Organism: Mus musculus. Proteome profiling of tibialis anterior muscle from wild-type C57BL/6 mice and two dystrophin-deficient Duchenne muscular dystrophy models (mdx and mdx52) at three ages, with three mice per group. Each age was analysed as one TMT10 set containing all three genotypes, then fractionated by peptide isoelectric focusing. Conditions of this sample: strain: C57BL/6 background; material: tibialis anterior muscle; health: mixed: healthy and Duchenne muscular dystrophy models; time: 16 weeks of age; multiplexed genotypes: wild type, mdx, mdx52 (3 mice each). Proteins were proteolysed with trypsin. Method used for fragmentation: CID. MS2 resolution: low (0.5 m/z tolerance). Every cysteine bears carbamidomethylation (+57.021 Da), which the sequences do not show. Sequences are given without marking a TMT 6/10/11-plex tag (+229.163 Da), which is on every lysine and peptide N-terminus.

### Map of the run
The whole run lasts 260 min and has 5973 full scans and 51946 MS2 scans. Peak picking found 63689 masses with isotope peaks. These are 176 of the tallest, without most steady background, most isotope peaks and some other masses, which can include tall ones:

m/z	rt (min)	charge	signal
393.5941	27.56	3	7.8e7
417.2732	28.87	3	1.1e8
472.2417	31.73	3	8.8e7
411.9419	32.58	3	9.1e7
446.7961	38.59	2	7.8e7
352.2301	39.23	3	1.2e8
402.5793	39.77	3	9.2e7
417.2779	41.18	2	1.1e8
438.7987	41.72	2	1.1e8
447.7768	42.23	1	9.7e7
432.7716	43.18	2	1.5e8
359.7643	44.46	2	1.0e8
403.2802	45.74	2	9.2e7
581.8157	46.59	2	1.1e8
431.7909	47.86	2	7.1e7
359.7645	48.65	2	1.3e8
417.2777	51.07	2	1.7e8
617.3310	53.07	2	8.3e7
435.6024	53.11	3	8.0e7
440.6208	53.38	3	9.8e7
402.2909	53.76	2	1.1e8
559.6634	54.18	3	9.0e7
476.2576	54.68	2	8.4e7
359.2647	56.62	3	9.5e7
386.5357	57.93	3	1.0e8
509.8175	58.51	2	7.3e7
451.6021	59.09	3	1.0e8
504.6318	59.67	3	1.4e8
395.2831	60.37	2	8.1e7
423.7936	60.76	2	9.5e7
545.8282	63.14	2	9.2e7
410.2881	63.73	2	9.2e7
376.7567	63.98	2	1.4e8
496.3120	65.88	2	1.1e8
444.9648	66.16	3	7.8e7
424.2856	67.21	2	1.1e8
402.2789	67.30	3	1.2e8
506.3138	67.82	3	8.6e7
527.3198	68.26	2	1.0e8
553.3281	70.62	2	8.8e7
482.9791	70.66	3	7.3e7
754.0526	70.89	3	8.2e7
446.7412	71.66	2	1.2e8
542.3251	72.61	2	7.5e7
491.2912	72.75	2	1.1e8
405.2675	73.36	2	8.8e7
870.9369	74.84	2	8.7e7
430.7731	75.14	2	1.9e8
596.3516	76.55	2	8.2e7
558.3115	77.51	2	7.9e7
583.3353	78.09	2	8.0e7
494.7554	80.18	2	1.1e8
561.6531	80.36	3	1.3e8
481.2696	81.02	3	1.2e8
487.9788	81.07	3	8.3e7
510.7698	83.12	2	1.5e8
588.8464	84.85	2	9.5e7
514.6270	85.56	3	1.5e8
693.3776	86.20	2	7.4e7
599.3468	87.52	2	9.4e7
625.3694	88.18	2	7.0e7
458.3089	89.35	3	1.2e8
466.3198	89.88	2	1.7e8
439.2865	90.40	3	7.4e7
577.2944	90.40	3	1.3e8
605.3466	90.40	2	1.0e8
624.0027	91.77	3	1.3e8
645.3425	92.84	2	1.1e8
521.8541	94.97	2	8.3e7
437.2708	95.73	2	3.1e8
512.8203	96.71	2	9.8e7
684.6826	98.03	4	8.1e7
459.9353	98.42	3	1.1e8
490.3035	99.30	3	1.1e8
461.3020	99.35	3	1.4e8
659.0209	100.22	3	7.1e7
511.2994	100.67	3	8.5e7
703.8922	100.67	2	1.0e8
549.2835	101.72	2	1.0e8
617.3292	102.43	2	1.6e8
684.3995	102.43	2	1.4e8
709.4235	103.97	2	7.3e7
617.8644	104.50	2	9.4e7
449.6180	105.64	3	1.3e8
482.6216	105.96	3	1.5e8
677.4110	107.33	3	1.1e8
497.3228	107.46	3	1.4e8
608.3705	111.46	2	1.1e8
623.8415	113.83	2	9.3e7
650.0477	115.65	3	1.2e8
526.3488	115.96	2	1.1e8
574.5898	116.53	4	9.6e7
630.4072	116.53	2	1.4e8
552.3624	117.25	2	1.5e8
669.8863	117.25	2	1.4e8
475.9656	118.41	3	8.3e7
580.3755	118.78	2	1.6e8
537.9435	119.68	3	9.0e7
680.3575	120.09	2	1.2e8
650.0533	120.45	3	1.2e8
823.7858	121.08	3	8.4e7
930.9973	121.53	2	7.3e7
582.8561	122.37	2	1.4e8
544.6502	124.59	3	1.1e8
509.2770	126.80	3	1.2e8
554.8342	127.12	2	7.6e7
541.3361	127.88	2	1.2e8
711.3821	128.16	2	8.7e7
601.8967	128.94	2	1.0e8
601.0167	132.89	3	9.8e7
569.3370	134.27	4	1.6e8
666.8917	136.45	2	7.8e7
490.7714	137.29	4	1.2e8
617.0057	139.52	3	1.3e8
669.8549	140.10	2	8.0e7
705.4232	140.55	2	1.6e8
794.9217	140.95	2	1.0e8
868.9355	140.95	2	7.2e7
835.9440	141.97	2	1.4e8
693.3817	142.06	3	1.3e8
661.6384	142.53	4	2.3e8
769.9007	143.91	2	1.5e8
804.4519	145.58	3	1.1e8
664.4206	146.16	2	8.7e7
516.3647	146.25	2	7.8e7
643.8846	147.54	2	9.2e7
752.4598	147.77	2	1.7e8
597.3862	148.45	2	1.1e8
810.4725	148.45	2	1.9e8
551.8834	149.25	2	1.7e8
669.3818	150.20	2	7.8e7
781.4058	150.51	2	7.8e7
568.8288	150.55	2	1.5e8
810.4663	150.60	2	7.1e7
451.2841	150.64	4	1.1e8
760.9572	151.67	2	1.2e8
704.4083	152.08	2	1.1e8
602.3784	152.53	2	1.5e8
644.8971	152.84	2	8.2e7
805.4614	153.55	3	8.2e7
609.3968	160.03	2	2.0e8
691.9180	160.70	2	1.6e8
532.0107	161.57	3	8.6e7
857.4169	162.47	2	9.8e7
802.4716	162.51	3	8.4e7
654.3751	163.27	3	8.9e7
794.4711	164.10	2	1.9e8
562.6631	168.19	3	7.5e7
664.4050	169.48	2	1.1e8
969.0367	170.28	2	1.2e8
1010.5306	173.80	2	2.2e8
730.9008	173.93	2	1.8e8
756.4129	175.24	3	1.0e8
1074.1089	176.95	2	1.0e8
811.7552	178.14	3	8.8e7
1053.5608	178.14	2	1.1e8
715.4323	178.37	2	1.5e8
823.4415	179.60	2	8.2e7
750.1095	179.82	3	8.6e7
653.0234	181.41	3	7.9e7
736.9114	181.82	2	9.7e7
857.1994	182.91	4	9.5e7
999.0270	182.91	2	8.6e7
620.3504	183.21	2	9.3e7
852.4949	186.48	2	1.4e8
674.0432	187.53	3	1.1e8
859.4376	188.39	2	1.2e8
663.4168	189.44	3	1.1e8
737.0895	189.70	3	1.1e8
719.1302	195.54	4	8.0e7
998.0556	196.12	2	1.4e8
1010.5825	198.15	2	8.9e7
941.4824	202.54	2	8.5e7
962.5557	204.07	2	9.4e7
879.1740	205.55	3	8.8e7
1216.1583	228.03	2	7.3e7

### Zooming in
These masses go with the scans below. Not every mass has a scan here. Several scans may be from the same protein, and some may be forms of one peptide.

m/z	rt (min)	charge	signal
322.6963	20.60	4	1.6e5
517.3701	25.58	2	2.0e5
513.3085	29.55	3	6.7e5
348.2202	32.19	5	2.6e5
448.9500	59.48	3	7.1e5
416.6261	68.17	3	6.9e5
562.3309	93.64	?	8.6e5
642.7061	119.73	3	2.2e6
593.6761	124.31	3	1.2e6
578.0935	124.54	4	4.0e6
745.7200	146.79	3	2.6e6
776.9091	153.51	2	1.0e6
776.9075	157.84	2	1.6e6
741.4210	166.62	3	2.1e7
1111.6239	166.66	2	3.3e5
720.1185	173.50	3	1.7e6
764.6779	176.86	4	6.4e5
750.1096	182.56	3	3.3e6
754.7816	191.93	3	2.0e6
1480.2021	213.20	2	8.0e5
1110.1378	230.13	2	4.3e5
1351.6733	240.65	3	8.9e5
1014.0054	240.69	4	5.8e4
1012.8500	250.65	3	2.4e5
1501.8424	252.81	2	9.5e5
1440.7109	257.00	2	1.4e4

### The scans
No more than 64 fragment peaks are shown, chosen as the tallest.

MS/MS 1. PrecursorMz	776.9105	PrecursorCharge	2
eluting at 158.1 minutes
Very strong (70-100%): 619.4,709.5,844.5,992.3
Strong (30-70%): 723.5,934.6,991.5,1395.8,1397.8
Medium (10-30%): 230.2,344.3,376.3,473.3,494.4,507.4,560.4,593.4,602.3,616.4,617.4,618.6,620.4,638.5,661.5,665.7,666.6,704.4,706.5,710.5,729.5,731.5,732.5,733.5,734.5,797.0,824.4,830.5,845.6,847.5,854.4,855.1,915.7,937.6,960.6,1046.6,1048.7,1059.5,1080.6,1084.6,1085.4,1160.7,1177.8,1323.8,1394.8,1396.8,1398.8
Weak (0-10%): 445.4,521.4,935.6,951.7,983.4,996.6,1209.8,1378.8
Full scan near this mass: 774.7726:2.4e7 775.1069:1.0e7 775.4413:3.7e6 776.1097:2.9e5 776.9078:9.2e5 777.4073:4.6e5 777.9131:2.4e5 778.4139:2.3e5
Likeliest peptide: NEE[Methyl]LDAMMK - strong
Marked peaks: 376.3 (y1 +K), 507.4 (y2 +M), 638.5 (y3 +M), 709.5 (y4 +A), 824.4 (y5 +D), 937.6 (y6 +L), 1080.6 (y7 +E[Methyl]), 1209.8 (y8 +E), 344.3 (b1 +N), 473.3 (b2 +E), 616.4 (b3 +E[Methyl]), 729.5 (b4 +L), 844.5 (b5 +D), 915.7 (b6 +A), 1046.6 (b7 +M), 1160.7 (b8-NH3), 445.4 (a2), 710.5 (y4 isotope), 845.6 (b5 isotope)

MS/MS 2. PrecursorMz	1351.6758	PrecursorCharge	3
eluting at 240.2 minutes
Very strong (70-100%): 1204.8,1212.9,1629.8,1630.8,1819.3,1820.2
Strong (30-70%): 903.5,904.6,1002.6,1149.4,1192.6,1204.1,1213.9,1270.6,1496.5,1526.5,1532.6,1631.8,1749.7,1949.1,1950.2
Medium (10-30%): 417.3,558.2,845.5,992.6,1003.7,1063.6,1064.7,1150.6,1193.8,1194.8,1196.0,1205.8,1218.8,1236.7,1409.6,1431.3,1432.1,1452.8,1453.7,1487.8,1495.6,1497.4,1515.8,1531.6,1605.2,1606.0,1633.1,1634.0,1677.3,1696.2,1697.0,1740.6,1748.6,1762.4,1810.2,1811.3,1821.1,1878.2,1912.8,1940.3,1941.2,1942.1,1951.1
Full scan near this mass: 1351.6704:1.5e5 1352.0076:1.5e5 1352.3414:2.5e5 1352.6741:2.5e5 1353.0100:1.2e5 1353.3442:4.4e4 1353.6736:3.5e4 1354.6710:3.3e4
Likeliest peptide: AGAEGSSNVFSMFDQTQIQEFKEAFTVIDQNR - strong
Marked peaks: 417.3 (y3 +QNR), 845.5 (y7), 992.6 (y8 +F), 1063.6 (y9 +A), 1192.6 (y10 +E), 1697.0 (y12 +FK), 1212.9 (y18^2), 1270.6 (y19^2 +D), 1409.6 (y21^2 +MF), 1452.8 (y22^2 +S), 1526.5 (y23^2 +F), 1748.6 (y28^2), 558.2 (b4), 903.5 (b8), 1002.6 (b9 +V), 1236.7 (b11 +FS), 1629.8 (b14 +MFD), 1431.3 (b22^2), 1495.6 (b23^2 +E), 1531.6 (b24^2 +A), 1605.2 (b25^2 +F), 1819.3 (b29^2), 1940.3 (b31^2 +QN), 1810.2 (b29-H2O^2), 1003.7 (b9 isotope), 1064.7 (y9 isotope), 1630.8 (b14 isotope)

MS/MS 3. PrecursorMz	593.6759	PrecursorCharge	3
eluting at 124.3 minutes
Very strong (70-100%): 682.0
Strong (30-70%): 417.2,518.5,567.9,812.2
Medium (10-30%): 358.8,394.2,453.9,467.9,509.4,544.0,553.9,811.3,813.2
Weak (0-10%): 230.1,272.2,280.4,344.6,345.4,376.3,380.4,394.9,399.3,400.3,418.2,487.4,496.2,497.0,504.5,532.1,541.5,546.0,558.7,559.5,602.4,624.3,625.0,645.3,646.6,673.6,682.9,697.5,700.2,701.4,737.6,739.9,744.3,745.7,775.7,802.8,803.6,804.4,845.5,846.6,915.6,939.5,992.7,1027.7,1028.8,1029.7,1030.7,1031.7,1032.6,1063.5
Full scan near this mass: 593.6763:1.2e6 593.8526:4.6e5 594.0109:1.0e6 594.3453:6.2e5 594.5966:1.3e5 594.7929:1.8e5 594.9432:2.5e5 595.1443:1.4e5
Against scan 2, the neutral mass is about 2274.00 Da lighter. Recurring here: scan 2's y3, y7, y8 and y9. Shifted by that mass, divided by the ion's charge: scan 2's b23^2 to 358.8 (b2^2 here), b24^2 to 394.2 (b3^2 here), b25^2 to 467.9 (b4^2 here), b29^2 to 682.0 (b8^2 here), b31^2 to 802.8 (b10^2 here).
Likeliest peptide: KEAFTVIDQNR - very strong
Marked peaks: 417.2 (y3 +QNR), 645.3 (y5 +ID), 744.3 (y6 +V), 845.5 (y7 +T), 992.7 (y8 +F), 1063.5 (y9 +A), 358.8 (b2^2 +KE), 394.2 (b3^2 +A), 467.9 (b4^2 +F), 518.5 (b5^2 +T), 567.9 (b6^2 +V), 624.3 (b7^2 +I), 682.0 (b8^2 +D), 802.8 (b10^2 +QN), 272.2 (y2-NH3), 509.4 (b5-H2O^2), 418.2 (y3 isotope), 846.6 (y7 isotope)

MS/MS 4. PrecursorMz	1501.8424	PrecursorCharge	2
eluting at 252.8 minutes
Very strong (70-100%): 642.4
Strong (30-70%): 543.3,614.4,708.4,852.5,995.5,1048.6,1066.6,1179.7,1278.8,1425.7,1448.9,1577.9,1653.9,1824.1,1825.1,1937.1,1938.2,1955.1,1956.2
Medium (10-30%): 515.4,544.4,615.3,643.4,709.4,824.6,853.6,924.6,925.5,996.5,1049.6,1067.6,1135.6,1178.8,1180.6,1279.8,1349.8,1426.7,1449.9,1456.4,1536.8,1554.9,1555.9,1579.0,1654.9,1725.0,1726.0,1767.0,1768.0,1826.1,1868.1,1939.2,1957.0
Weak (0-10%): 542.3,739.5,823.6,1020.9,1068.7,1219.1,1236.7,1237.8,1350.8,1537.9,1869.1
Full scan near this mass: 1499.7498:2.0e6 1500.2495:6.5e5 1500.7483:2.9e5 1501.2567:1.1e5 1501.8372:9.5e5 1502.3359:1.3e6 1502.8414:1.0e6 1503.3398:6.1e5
Likeliest peptide: AQNVPLPVSTLVEFVIAATDCTAK - very strong
Marked peaks: 708.4 (y4), 823.6 (y5 +D), 924.6 (y6 +T), 995.5 (y7 +A), 1066.6 (y8 +A), 1179.7 (y9 +I), 1278.8 (y10 +V), 1425.7 (y11 +F), 1554.9 (y12 +E), 1653.9 (y13 +V), 1767.0 (y14 +L), 1868.1 (y15 +T), 1955.1 (y16 +S), 543.3 (b3 +AQN), 642.4 (b4 +V), 739.5 (b5 +P), 852.5 (b6 +L), 1048.6 (b8 +PV), 1135.6 (b9 +S), 1236.7 (b10 +T), 1349.8 (b11 +L), 1448.9 (b12 +V), 1577.9 (b13 +E), 1725.0 (b14 +F), 1824.1 (b15 +V), 1937.1 (b16 +I), 1536.8 (y12-H2O), 515.4 (a3), 614.4 (a4), 824.6 (a6), 544.4 (b3 isotope), 643.4 (b4 isotope), 709.4 (y4 isotope), 853.6 (b6 isotope), 925.5 (y6 isotope), 996.5 (y7 isotope), 1049.6 (b8 isotope), 1067.6 (y8 isotope), 1180.6 (y9 isotope), 1237.8 (b10 isotope), 1279.8 (y10 isotope), 1350.8 (b11 isotope), 1426.7 (y11 isotope), 1449.9 (b12 isotope), 1537.9 (y12-H2O isotope), 1555.9 (y12 isotope), 1579.0 (b13 isotope), 1654.9 (y13 isotope), 1726.0 (b14 isotope), 1768.0 (y14 isotope), 1825.1 (b15 isotope), 1869.1 (y15 isotope), 1938.2 (b16 isotope), 1956.2 (y16 isotope)

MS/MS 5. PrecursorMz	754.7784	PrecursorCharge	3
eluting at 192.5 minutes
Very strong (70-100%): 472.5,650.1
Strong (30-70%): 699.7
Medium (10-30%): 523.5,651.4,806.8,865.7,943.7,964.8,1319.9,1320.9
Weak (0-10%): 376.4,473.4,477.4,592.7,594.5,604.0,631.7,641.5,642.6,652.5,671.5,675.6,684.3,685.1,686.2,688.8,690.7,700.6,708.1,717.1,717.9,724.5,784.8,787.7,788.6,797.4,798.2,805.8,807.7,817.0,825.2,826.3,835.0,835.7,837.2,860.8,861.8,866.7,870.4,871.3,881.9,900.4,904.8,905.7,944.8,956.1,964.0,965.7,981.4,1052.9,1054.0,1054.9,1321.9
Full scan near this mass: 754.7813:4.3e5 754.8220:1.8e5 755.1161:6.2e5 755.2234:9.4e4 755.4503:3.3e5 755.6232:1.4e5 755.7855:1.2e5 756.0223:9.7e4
Likeliest peptide: LKGADPE[Methyl]DVITGAFK - moderate; LKGADPED[Methyl]VITGAFK - very weak
Marked peaks, assuming the first: 376.4 (y1 +K), 523.5 (y2 +F), 594.5 (y3 +A), 865.7 (y6 +ITG), 964.8 (y7 +V), 1319.9 (y10 +PE[Methyl]D), 717.9 (y11^2 +D), 943.7 (b5), 472.5 (b5^2), 650.1 (b8^2 +PE[Methyl]D), 699.7 (b9^2 +V), 806.8 (b11^2 +IT), 870.4 (b13^2 +GA), 866.7 (y6 isotope), 944.8 (b5 isotope), 965.7 (y7 isotope), 1320.9 (y10 isotope)

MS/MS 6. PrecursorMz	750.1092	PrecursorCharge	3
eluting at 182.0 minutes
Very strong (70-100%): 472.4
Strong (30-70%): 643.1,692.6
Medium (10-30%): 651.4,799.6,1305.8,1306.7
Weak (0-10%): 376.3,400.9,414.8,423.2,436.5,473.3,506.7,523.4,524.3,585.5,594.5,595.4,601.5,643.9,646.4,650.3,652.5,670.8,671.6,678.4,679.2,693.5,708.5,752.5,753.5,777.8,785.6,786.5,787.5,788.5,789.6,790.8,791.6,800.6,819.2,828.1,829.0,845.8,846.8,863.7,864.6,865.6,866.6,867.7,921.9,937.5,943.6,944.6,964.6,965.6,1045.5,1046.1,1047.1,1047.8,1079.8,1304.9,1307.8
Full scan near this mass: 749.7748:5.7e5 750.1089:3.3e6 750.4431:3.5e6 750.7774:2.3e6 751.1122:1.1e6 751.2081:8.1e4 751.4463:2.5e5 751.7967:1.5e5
Likeliest peptide: LKGADPEDVITGAFK - very strong
Marked peaks: 376.3 (y1 +K), 523.4 (y2 +F), 594.5 (y3 +A), 651.4 (y4 +G), 752.5 (y5 +T), 865.6 (y6 +I), 964.6 (y7 +V), 1305.8 (y10 +PED), 414.8 (b4^2), 943.6 (b5 +D), 472.4 (b5^2), 585.5 (b7^2 +PE), 643.1 (b8^2 +D), 692.6 (b9^2 +V), 799.6 (b11^2 +IT), 828.1 (b12^2 +G), 863.7 (b13^2 +A), 790.8 (b11-H2O^2), 819.2 (b12-H2O^2), 524.3 (y2 isotope), 595.4 (y3 isotope), 652.5 (y4 isotope), 753.5 (y5 isotope), 866.6 (y6 isotope), 965.6 (y7 isotope), 1306.7 (y10 isotope)

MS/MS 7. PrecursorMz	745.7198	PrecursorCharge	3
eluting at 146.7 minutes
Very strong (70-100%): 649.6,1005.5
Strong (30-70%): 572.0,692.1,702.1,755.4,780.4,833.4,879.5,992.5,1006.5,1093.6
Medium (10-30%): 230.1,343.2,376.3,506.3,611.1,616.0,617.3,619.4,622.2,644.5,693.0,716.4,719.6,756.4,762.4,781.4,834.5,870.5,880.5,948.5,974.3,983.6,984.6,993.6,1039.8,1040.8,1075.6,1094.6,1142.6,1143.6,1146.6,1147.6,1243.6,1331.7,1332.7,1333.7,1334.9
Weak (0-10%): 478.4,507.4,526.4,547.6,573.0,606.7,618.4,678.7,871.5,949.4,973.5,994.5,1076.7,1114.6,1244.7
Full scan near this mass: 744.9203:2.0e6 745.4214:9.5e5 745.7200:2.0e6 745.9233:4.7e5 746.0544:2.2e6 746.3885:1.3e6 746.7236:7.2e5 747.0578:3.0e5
Likeliest peptide: NICYVITHGDAKDQE[Methyl] - strong
Marked peaks: 762.4 (y4), 833.4 (y5 +A), 948.5 (y6 +D), 1005.5 (y7 +G), 1142.6 (y8 +H), 572.0 (y8^2), 1243.6 (y9 +T), 622.2 (y9^2), 678.7 (y10^2 +I), 617.3 (b3 +NIC), 780.4 (b4 +Y), 879.5 (b5 +V), 992.5 (b6 +I), 1093.6 (b7 +T), 547.6 (b7^2), 616.0 (b8^2 +H), 644.5 (b9^2 +G), 702.1 (b10^2 +D), 973.5 (b13^2 +AKD), 649.6 (b13^3), 692.1 (b14^3 +Q), 1075.6 (b7-H2O), 618.4 (b3 isotope), 781.4 (b4 isotope), 834.5 (y5 isotope), 880.5 (b5 isotope), 949.4 (y6 isotope), 993.6 (b6 isotope), 1006.5 (y7 isotope), 1076.7 (b7-H2O isotope), 1094.6 (b7 isotope), 1143.6 (y8 isotope), 1244.7 (y9 isotope)

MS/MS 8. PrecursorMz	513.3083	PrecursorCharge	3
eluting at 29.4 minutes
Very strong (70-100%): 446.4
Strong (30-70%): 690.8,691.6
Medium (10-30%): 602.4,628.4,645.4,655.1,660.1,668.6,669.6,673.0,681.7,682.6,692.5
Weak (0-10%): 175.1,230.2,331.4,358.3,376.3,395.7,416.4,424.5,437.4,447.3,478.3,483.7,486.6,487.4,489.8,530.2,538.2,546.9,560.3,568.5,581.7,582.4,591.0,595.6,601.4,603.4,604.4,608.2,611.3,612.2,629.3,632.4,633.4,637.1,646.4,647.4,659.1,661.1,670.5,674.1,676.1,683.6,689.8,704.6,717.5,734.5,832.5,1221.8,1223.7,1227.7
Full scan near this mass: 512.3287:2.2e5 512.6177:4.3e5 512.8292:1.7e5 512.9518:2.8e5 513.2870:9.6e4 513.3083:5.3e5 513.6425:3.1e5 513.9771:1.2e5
Likeliest peptide: SENSTGKK - very strong
Marked peaks: 376.3 (y1 +K), 395.7 (y3^2 +GK), 446.4 (y4^2 +T), 489.8 (y5^2 +S), 546.9 (y6^2 +N), 1221.8 (y7 +E), 611.3 (y7^2), 437.4 (y4-H2O^2), 602.4 (y7-H2O^2)

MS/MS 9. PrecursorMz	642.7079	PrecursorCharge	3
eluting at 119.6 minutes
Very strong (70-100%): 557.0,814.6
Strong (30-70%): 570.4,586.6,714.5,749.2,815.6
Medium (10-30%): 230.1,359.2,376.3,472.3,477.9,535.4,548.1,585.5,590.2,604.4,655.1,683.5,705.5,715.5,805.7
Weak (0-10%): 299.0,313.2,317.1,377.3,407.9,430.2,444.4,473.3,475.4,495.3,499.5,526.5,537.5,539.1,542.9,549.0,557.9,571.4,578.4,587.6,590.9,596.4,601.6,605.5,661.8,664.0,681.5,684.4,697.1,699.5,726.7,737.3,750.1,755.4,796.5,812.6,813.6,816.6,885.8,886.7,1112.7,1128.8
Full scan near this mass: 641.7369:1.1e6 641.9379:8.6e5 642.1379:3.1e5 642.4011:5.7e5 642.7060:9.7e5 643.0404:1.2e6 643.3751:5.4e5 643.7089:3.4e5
Likeliest peptide: EQLVDQGIMPPLK - moderate
Marked peaks: 376.3 (y1 +K), 586.6 (y3 +PL), 683.5 (y4 +P), 814.6 (y5 +M), 664.0 (y10^2), 359.2 (b1 +E), 699.5 (b4 +QLV), 655.1 (y10-H2O^2), 681.5 (b4-H2O), 548.1 (b8-H2O^2 or y8-H2O^2), 557.0 (b8^2 or y8^2), 377.3 (y1 isotope), 587.6 (y3 isotope), 684.4 (y4 isotope), 815.6 (y5 isotope)

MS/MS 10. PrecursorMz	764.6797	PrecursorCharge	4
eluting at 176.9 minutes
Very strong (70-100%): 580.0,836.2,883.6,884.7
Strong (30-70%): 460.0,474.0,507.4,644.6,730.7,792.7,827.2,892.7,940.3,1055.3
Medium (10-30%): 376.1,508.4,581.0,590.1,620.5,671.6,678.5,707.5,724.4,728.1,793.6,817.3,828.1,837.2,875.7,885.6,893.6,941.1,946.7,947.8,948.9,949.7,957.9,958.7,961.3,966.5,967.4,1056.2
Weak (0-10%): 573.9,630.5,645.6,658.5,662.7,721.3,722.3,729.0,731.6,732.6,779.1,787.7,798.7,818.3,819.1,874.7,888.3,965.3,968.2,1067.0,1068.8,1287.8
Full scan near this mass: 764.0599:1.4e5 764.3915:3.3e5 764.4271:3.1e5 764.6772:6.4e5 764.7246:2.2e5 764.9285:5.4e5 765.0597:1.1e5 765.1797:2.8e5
Likeliest peptide: YKPVPDEPPNPTNIEEMLKR selected as M+1 - strong
Marked peaks: 730.7 (y10^2), 787.7 (y11^2 +N), 836.2 (y12^2 +P), 884.7 (y13^2 +P), 590.1 (y13^3), 948.9 (y14^2 +E), 671.6 (y15^3 +D), 1055.3 (y16^2 +P), 946.7 (b4), 474.0 (b4^2), 580.0 (b6^2 +PD), 1287.8 (b7 +E), 644.6 (b7^2), 798.7 (b10^2 +PPN), 721.3 (y10-H2O^2), 732.6 (b2-H2O or b9-H2O^2)

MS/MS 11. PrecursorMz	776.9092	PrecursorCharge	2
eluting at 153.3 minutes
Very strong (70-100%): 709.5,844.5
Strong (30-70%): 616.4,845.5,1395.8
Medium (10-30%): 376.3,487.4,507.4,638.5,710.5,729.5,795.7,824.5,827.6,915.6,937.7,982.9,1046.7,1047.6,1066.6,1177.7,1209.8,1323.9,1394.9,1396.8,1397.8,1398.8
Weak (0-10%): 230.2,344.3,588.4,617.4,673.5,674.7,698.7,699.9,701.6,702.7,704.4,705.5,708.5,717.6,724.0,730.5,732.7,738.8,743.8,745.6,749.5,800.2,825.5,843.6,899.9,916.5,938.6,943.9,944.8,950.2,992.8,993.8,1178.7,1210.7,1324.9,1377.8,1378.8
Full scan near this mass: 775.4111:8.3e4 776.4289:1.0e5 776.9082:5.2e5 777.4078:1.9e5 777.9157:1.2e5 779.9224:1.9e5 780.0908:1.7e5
Same precursor as scan 1, but 5 min earlier. A modification may sit on another residue here, which would move the fragments between the two sites. Recurring here: scan 1's b7, y1, y2, y3, y4, y5, y6 and y8.
Likeliest peptide: NE[Methyl]ELDAMMK - strong
Marked peaks: 376.3 (y1 +K), 507.4 (y2 +M), 638.5 (y3 +M), 709.5 (y4 +A), 824.5 (y5 +D), 937.7 (y6 +L), 1066.6 (y7 +E), 1209.8 (y8 +E[Methyl]), 344.3 (b1 +N), 487.4 (b2 +E[Methyl]), 616.4 (b3 +E), 729.5 (b4 +L), 844.5 (b5 +D), 915.6 (b6 +A), 1046.7 (b7 +M), 1177.7 (b8 +M), 827.6 (b5-NH3), 588.4 (a3), 617.4 (b3 isotope), 710.5 (y4 isotope), 730.5 (b4 isotope), 825.5 (y5 isotope), 845.5 (b5 isotope), 916.5 (b6 isotope), 938.6 (y6 isotope), 1047.6 (b7 isotope), 1178.7 (b8 isotope), 1210.7 (y8 isotope)

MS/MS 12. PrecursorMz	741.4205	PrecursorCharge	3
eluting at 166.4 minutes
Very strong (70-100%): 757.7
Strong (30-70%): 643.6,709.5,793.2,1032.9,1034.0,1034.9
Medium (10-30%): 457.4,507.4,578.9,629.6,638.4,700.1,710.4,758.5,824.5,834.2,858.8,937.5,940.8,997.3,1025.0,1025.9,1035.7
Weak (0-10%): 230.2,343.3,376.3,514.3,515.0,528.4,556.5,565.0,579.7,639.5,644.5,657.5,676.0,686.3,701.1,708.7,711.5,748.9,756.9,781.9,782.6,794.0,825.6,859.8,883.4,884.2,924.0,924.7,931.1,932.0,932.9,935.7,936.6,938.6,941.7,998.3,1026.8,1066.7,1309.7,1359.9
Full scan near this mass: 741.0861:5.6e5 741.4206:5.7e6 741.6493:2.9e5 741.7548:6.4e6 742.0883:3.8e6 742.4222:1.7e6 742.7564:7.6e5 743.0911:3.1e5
Compared with scan 1, the neutral mass is about 669.43 Da heavier. Shared peaks include scan 1's y1, y2, y3, y4, y5 and y6.
Likeliest peptide: LNVKNEELDAMMK - very strong
Marked peaks: 376.3 (y1 +K), 507.4 (y2 +M), 638.4 (y3 +M), 709.5 (y4 +A), 824.5 (y5 +D), 937.5 (y6 +L), 1066.7 (y7 +E), 1309.7 (y9 +NE), 834.2 (y10^2 +K), 940.8 (y12^2 +NV), 343.3 (b1 +L), 457.4 (b2 +N), 556.5 (b3 +V), 578.9 (b6^2 +KNE), 643.6 (b7^2 +E), 700.1 (b8^2 +L), 757.7 (b9^2 +D), 793.2 (b10^2 +A), 858.8 (b11^2 +M), 528.4 (a3), 639.5 (y3 isotope), 710.4 (y4 isotope), 825.6 (y5 isotope), 938.6 (y6 isotope)

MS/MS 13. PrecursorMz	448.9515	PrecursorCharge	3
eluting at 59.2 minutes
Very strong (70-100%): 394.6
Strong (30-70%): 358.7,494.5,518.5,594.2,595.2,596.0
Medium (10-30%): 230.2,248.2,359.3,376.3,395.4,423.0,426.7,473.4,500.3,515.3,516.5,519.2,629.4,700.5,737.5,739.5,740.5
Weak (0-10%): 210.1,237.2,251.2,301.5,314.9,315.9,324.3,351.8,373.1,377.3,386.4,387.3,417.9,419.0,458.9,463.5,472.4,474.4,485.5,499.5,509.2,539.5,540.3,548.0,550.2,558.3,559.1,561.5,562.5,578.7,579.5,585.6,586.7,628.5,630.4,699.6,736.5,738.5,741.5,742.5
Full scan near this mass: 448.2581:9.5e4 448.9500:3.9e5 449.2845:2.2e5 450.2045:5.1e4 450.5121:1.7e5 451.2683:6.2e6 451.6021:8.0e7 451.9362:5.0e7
Likeliest peptide: QE[Methyl]QIAKR - moderate; MLRELPK - very weak
Marked peaks, assuming the first: 358.7 (y4^2), 423.0 (y5^2 +Q), 494.5 (y6^2 +E[Methyl]), 629.4 (b3 +QE[Methyl]Q), 515.3 (y2-NH3), 473.4 (a2), 630.4 (b3 isotope)

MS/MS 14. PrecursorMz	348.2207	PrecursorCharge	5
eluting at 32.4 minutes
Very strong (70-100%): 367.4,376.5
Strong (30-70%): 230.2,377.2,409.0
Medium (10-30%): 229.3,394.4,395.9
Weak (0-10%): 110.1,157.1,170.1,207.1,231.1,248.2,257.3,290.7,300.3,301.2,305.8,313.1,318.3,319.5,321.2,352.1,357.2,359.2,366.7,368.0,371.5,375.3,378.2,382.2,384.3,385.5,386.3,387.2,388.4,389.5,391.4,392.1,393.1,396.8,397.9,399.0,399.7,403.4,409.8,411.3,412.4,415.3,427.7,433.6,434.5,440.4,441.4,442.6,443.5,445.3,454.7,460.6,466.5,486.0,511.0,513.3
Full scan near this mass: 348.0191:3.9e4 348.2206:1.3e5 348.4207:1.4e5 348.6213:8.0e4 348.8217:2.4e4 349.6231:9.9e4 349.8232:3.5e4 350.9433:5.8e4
Likeliest peptide: ARPESKPHK - strong
Marked peaks: 376.5 (y1 +K), 513.3 (y2 +H), 427.7 (y7^3), 301.2 (b1 +A), 229.3 (b2^2 +R), 409.0 (b7^3), 110.1 (Imm-H)

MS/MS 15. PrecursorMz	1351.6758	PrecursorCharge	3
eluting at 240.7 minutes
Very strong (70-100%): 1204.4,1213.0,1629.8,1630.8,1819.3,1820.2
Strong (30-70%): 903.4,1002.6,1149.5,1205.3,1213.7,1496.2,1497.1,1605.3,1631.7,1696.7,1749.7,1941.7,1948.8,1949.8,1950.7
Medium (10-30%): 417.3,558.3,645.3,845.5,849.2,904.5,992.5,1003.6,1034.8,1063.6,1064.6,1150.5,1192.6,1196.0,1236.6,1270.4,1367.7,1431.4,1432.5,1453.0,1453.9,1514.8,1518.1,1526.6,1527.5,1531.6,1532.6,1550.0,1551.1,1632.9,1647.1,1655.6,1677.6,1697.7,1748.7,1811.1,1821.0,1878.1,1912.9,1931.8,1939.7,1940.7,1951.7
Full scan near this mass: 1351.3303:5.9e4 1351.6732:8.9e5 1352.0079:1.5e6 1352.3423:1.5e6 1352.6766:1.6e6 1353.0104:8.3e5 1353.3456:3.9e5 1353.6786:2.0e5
The same precursor as scan 2 and at about the same time. Shared peaks include that scan's y8, y9, y10, y18^2, y19^2, y22^2, y23^2 and y28^2.
Likeliest peptide: AGAEGSSNVFSMFDQTQIQEFKEAFTVIDQNR - very strong
Marked peaks: 417.3 (y3 +QNR), 645.3 (y5 +ID), 845.5 (y7 +TV), 992.5 (y8 +F), 1063.6 (y9 +A), 1192.6 (y10 +E), 1550.0 (y11 +K), 849.2 (y12^2 +F), 1213.0 (y18^2), 1270.4 (y19^2 +D), 1453.0 (y22^2 +SMF), 1526.6 (y23^2 +F), 1748.7 (y28^2), 558.3 (b4), 903.4 (b8), 1002.6 (b9 +V), 1149.5 (b10 +F), 1236.6 (b11 +S), 1367.7 (b12 +M), 1514.8 (b13 +F), 1629.8 (b14 +D), 1431.4 (b22^2), 1496.2 (b23^2 +E), 1531.6 (b24^2 +A), 1655.6 (b26^2 +FT), 1819.3 (b29^2 +VID), 904.5 (b8 isotope), 1003.6 (b9 isotope), 1064.6 (y9 isotope), 1150.5 (b10 isotope), 1551.1 (y11 isotope), 1630.8 (b14 isotope)

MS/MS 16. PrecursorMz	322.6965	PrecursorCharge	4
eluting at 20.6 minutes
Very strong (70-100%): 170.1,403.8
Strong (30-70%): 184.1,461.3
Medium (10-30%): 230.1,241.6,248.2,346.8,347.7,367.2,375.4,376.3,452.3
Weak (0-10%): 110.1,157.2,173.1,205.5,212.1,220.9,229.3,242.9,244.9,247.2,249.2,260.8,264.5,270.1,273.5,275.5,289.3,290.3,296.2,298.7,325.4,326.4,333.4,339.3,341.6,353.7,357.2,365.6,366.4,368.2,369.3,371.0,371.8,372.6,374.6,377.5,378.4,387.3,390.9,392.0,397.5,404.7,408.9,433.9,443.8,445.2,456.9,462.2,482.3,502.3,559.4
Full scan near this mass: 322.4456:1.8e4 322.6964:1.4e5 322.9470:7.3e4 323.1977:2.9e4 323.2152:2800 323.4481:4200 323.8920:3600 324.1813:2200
Likeliest peptide: HMLIGMK - strong
Marked peaks: 461.3 (y6^2), 367.2 (b1 +H), 184.1 (b1^2), 110.1 (Imm-H), 368.2 (b1 isotope)

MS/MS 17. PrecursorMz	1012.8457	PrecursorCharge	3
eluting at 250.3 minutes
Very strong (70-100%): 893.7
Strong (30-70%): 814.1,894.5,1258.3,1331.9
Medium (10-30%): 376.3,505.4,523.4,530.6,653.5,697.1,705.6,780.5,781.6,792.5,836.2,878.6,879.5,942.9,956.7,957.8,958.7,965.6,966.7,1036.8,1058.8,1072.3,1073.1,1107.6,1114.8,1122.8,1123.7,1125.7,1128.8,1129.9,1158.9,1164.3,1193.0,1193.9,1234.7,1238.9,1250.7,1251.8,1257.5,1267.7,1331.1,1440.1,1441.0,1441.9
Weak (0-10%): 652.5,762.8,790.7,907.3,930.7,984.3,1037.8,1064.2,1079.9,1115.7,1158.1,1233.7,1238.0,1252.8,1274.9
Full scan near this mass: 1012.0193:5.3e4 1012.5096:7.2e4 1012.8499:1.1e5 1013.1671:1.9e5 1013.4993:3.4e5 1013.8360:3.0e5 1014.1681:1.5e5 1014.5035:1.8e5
Likeliest peptide: RAGAEGSSN[Deamidated]VFSMFDQTQIQEFK - moderate; RAGAEGSSNVFSMFDQTQIQ[Deamidated]EFK - very weak; RAGAEGSSNVFSMFDQTQ[Deamidated]IQEFK - very weak
Marked peaks, assuming the first: 376.3 (y1 +K), 523.4 (y2 +F), 652.5 (y3 +E), 780.5 (y4 +Q), 893.7 (y5 +I), 1122.8 (y7 +TQ), 1250.7 (y8 +Q), 762.8 (b13^2), 1193.0 (b20^2), 1257.5 (b21^2 +E), 1331.1 (b22^2 +F), 505.4 (y2-H2O), 1233.7 (y8-NH3), 894.5 (y5 isotope), 1251.8 (y8 isotope)

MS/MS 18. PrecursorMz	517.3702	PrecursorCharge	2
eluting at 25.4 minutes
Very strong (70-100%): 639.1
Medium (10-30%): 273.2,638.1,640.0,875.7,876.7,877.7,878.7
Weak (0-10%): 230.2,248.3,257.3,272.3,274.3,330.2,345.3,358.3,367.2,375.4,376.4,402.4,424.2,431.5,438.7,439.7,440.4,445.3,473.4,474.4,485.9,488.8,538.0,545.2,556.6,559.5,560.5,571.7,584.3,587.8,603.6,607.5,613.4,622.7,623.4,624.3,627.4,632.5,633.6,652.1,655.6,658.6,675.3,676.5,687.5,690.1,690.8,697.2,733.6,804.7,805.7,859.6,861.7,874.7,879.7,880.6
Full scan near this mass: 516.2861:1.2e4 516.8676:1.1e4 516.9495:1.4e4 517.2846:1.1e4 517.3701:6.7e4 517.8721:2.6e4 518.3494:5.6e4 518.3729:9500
Likeliest peptide: not identified

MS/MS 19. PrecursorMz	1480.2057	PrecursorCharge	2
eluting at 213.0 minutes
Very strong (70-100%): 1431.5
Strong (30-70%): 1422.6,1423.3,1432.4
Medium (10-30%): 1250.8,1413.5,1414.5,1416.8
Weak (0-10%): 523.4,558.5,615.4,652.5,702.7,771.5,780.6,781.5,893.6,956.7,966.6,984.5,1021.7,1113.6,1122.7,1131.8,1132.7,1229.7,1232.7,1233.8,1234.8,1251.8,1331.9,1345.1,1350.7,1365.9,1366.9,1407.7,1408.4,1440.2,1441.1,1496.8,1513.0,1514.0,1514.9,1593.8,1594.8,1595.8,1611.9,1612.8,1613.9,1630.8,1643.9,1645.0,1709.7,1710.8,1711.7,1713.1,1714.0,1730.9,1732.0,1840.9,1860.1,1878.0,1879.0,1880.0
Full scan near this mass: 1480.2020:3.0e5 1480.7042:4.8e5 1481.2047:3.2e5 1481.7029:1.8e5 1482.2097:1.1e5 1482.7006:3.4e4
Likeliest peptide: AGAEGSS[Phospho]NVFSMFDQTQIQEFK - moderate; AGAEGS[Phospho]SNVFSMFDQTQIQEFK - very weak
Marked peaks, assuming the first: 523.4 (y2 +FK), 652.5 (y3 +E), 780.6 (y4 +Q), 893.6 (y5 +I), 1021.7 (y6 +Q), 1122.7 (y7 +T), 1250.8 (y8 +Q), 1365.9 (y9 +D), 1513.0 (y10 +F), 1730.9 (y12 +SM), 1878.0 (y13 +F), 558.5 (b4), 615.4 (b5 +G), 1709.7 (b14), 1232.7 (y8-H2O), 1233.8 (y8-NH3), 771.5 (b7-H3PO4), 984.5 (b9-H3PO4), 1131.8 (b10-H3PO4), 1496.8 (b13-H3PO4), 1611.9 (b14-H3PO4), 1840.9 (b16-H3PO4), 1431.5 (p-H3PO4^2), 781.5 (y4 isotope), 1132.7 (b10-H3PO4 isotope), 1234.8 (y8-NH3 isotope), 1251.8 (y8 isotope), 1366.9 (y9 isotope), 1514.0 (y10 isotope), 1612.8 (b14-H3PO4 isotope), 1710.8 (b14 isotope), 1732.0 (y12 isotope), 1879.0 (y13 isotope)

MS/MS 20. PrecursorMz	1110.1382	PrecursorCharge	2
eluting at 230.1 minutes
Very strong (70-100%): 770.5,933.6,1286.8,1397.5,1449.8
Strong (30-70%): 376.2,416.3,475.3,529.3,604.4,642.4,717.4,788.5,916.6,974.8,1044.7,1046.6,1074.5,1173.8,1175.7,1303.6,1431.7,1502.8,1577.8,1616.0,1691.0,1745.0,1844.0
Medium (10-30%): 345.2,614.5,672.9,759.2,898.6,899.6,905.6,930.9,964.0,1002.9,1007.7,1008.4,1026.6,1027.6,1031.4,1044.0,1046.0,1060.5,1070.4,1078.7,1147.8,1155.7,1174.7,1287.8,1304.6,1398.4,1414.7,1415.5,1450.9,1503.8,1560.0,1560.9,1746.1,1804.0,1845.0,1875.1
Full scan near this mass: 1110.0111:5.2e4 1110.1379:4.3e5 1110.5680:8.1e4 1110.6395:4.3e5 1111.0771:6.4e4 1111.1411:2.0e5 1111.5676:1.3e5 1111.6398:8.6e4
Likeliest peptide: DALLQYLEQQALEVK - very strong
Marked peaks: 376.2 (y1 +K), 475.3 (y2 +V), 604.4 (y3 +E), 717.4 (y4 +L), 788.5 (y5 +A), 916.6 (y6 +Q), 1044.7 (y7 +Q), 1173.8 (y8 +E), 1286.8 (y9 +L), 1449.8 (y10 +Y), 1577.8 (y11 +Q), 1691.0 (y12 +L), 1804.0 (y13 +L), 1875.1 (y14 +A), 345.2 (b1 +D), 416.3 (b2 +A), 529.3 (b3 +L), 642.4 (b4 +L), 770.5 (b5 +Q), 933.6 (b6 +Y), 1046.6 (b7 +L), 1175.7 (b8 +E), 1303.6 (b9 +Q), 1431.7 (b10 +Q), 1502.8 (b11 +A), 1616.0 (b12 +L), 1745.0 (b13 +E), 1844.0 (b14 +V), 898.6 (y6-H2O), 1026.6 (y7-H2O), 1155.7 (y8-H2O), 1560.9 (y11-NH3), 1414.7 (b10-NH3), 614.5 (a4), 905.6 (a6), 1174.7 (y8 isotope), 1287.8 (y9 isotope), 1304.6 (b9 isotope), 1450.9 (y10 isotope), 1503.8 (b11 isotope), 1746.1 (b13 isotope), 1845.0 (b14 isotope)

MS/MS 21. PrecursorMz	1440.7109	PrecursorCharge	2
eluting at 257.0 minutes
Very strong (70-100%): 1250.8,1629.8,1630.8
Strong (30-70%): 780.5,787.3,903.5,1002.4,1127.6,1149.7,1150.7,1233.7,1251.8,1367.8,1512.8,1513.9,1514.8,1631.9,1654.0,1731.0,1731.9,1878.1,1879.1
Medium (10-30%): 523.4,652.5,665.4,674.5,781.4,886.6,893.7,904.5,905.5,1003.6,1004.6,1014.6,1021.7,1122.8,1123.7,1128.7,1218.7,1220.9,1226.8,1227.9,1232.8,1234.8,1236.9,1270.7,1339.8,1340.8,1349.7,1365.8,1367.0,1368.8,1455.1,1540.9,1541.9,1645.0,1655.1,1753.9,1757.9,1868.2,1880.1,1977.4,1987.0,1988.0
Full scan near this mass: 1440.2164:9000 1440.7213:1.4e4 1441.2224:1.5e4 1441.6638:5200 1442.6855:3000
Likeliest peptide: AGAEGSSNVFSMFDQTQIQEFK selected as M+1 - moderate; AGAEGSSNVFSMFDQ[Deamidated]TQIQEFK - very weak; AGAEGSSNVFSMFDQTQ[Deamidated]IQEFK - very weak
Marked peaks, assuming the first: 523.4 (y2 +FK), 652.5 (y3 +E), 780.5 (y4 +Q), 893.7 (y5 +I), 1021.7 (y6 +Q), 1122.8 (y7 +T), 1250.8 (y8 +Q), 1365.8 (y9 +D), 1512.8 (y10 +F), 1731.0 (y12 +SM), 1878.1 (y13 +F), 903.5 (b8), 1002.4 (b9 +V), 1149.7 (b10 +F), 1236.9 (b11 +S), 1367.8 (b12 +M), 1514.8 (b13 +F), 1629.8 (b14 +D), 1757.9 (b15 +Q), 1987.0 (b17 +TQ), 1232.8 (y8-H2O), 886.6 (b8-NH3), 1218.7 (b11-H2O), 1349.7 (b12-H2O), 674.5 (a6), 781.4 (y4 isotope), 904.5 (b8 isotope), 1123.7 (y7 isotope), 1150.7 (b10 isotope), 1251.8 (y8 isotope), 1368.8 (b12 isotope), 1513.9 (y10 isotope), 1630.8 (b14 isotope), 1731.9 (y12 isotope), 1879.1 (y13 isotope), 1988.0 (b17 isotope)

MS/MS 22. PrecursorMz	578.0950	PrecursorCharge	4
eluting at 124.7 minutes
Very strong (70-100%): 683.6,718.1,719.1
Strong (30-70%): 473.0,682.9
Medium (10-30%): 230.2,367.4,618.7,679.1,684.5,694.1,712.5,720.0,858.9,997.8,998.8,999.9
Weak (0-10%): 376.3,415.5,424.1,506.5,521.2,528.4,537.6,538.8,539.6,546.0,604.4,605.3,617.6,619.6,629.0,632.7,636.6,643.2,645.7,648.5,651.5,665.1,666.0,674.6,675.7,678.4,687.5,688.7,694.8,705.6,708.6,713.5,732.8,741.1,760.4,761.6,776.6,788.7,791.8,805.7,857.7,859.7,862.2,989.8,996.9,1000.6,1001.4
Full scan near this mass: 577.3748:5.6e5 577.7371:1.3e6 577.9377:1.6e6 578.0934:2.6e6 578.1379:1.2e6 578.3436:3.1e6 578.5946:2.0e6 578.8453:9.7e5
Likeliest peptide: KLEDECTELKK - very strong
Marked peaks: 376.3 (y1 +K), 367.4 (y2^2 +K), 618.7 (y6^2), 683.6 (y7^2 +E), 741.1 (y8^2 +D), 805.7 (y9^2 +E), 862.2 (y10^2 +L), 415.5 (b3^2 +KLE), 473.0 (b4^2 +D), 528.4 (b5-H2O^2)

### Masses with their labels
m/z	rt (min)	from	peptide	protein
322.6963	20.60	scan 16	HMLIGMK	Plin4
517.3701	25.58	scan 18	unknown	-
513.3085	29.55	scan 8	SENSTGKK	Coq8a
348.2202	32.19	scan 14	ARPESKPHK	Coq8a
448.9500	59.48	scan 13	QE[Methyl]QIAKR (uncertain)	Rps6, if the peptide is right
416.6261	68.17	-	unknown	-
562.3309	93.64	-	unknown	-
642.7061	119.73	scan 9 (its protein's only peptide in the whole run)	EQLVDQGIMPPLK (uncertain)	Mrtfb, if the peptide is right (rests on one peptide)
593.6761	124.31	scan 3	KEAFTVIDQNR	Myl11
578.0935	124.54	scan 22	KLEDECTELKK	Myh7b
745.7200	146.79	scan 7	NICYVITHGDAKDQE[Methyl]	Myl11
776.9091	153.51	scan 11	NE[Methyl]ELDAMMK	Myl11
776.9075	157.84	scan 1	NEE[Methyl]LDAMMK	Myl11
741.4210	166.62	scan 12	LNVKNEELDAMMK	Myl11
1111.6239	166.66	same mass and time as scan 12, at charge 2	LNVKNEELDAMMK	Myl11
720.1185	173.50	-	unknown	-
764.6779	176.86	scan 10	YKPVPDEPPNPTNIEEMLKR selected as M+1	Tmod4
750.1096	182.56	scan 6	LKGADPEDVITGAFK	Myl11
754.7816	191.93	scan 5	LKGADPE[Methyl]DVITGAFK (site uncertain)	Myl11
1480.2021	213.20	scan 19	AGAEGSS[Phospho]NVFSMFDQTQIQEFK (site uncertain)	Myl11
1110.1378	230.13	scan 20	DALLQYLEQQALEVK	Tmod4
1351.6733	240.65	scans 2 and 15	AGAEGSSNVFSMFDQTQIQEFKEAFTVIDQNR	Myl11
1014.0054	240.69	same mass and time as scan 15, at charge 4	AGAEGSSNVFSMFDQTQIQEFKEAFTVIDQNR	Myl11
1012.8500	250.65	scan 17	RAGAEGSSN[Deamidated]VFSMFDQTQIQEFK (site uncertain)	Myl11
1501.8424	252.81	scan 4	AQNVPLPVSTLVEFVIAATDCTAK	Ahsg
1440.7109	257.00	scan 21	AGAEGSSNVFSMFDQTQIQEFK selected as M+1 (modification uncertain)	Myl11

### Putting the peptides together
- Scans 1, 2, 3, 5, 6, 7, 11, 12, 15, 17, 19 and 21: 8 peptides of Myosin regulatory light chain 11 (Myl11, P97457). These scans cover residues 9-41, 60-72, 91-105 and 155-169 of its 169 residues.
- Scans 8 and 14: 2 peptides of Atypical kinase COQ8A, mitochondrial (Coq8a, Q60936). These scans cover residues 183-191 and 236-243 of its 645 residues.
- Scans 10 and 20: 2 peptides of Tropomodulin-4 (Tmod4, Q9JLH8). These scans cover residues 66-80 and 170-189 of its 345 residues.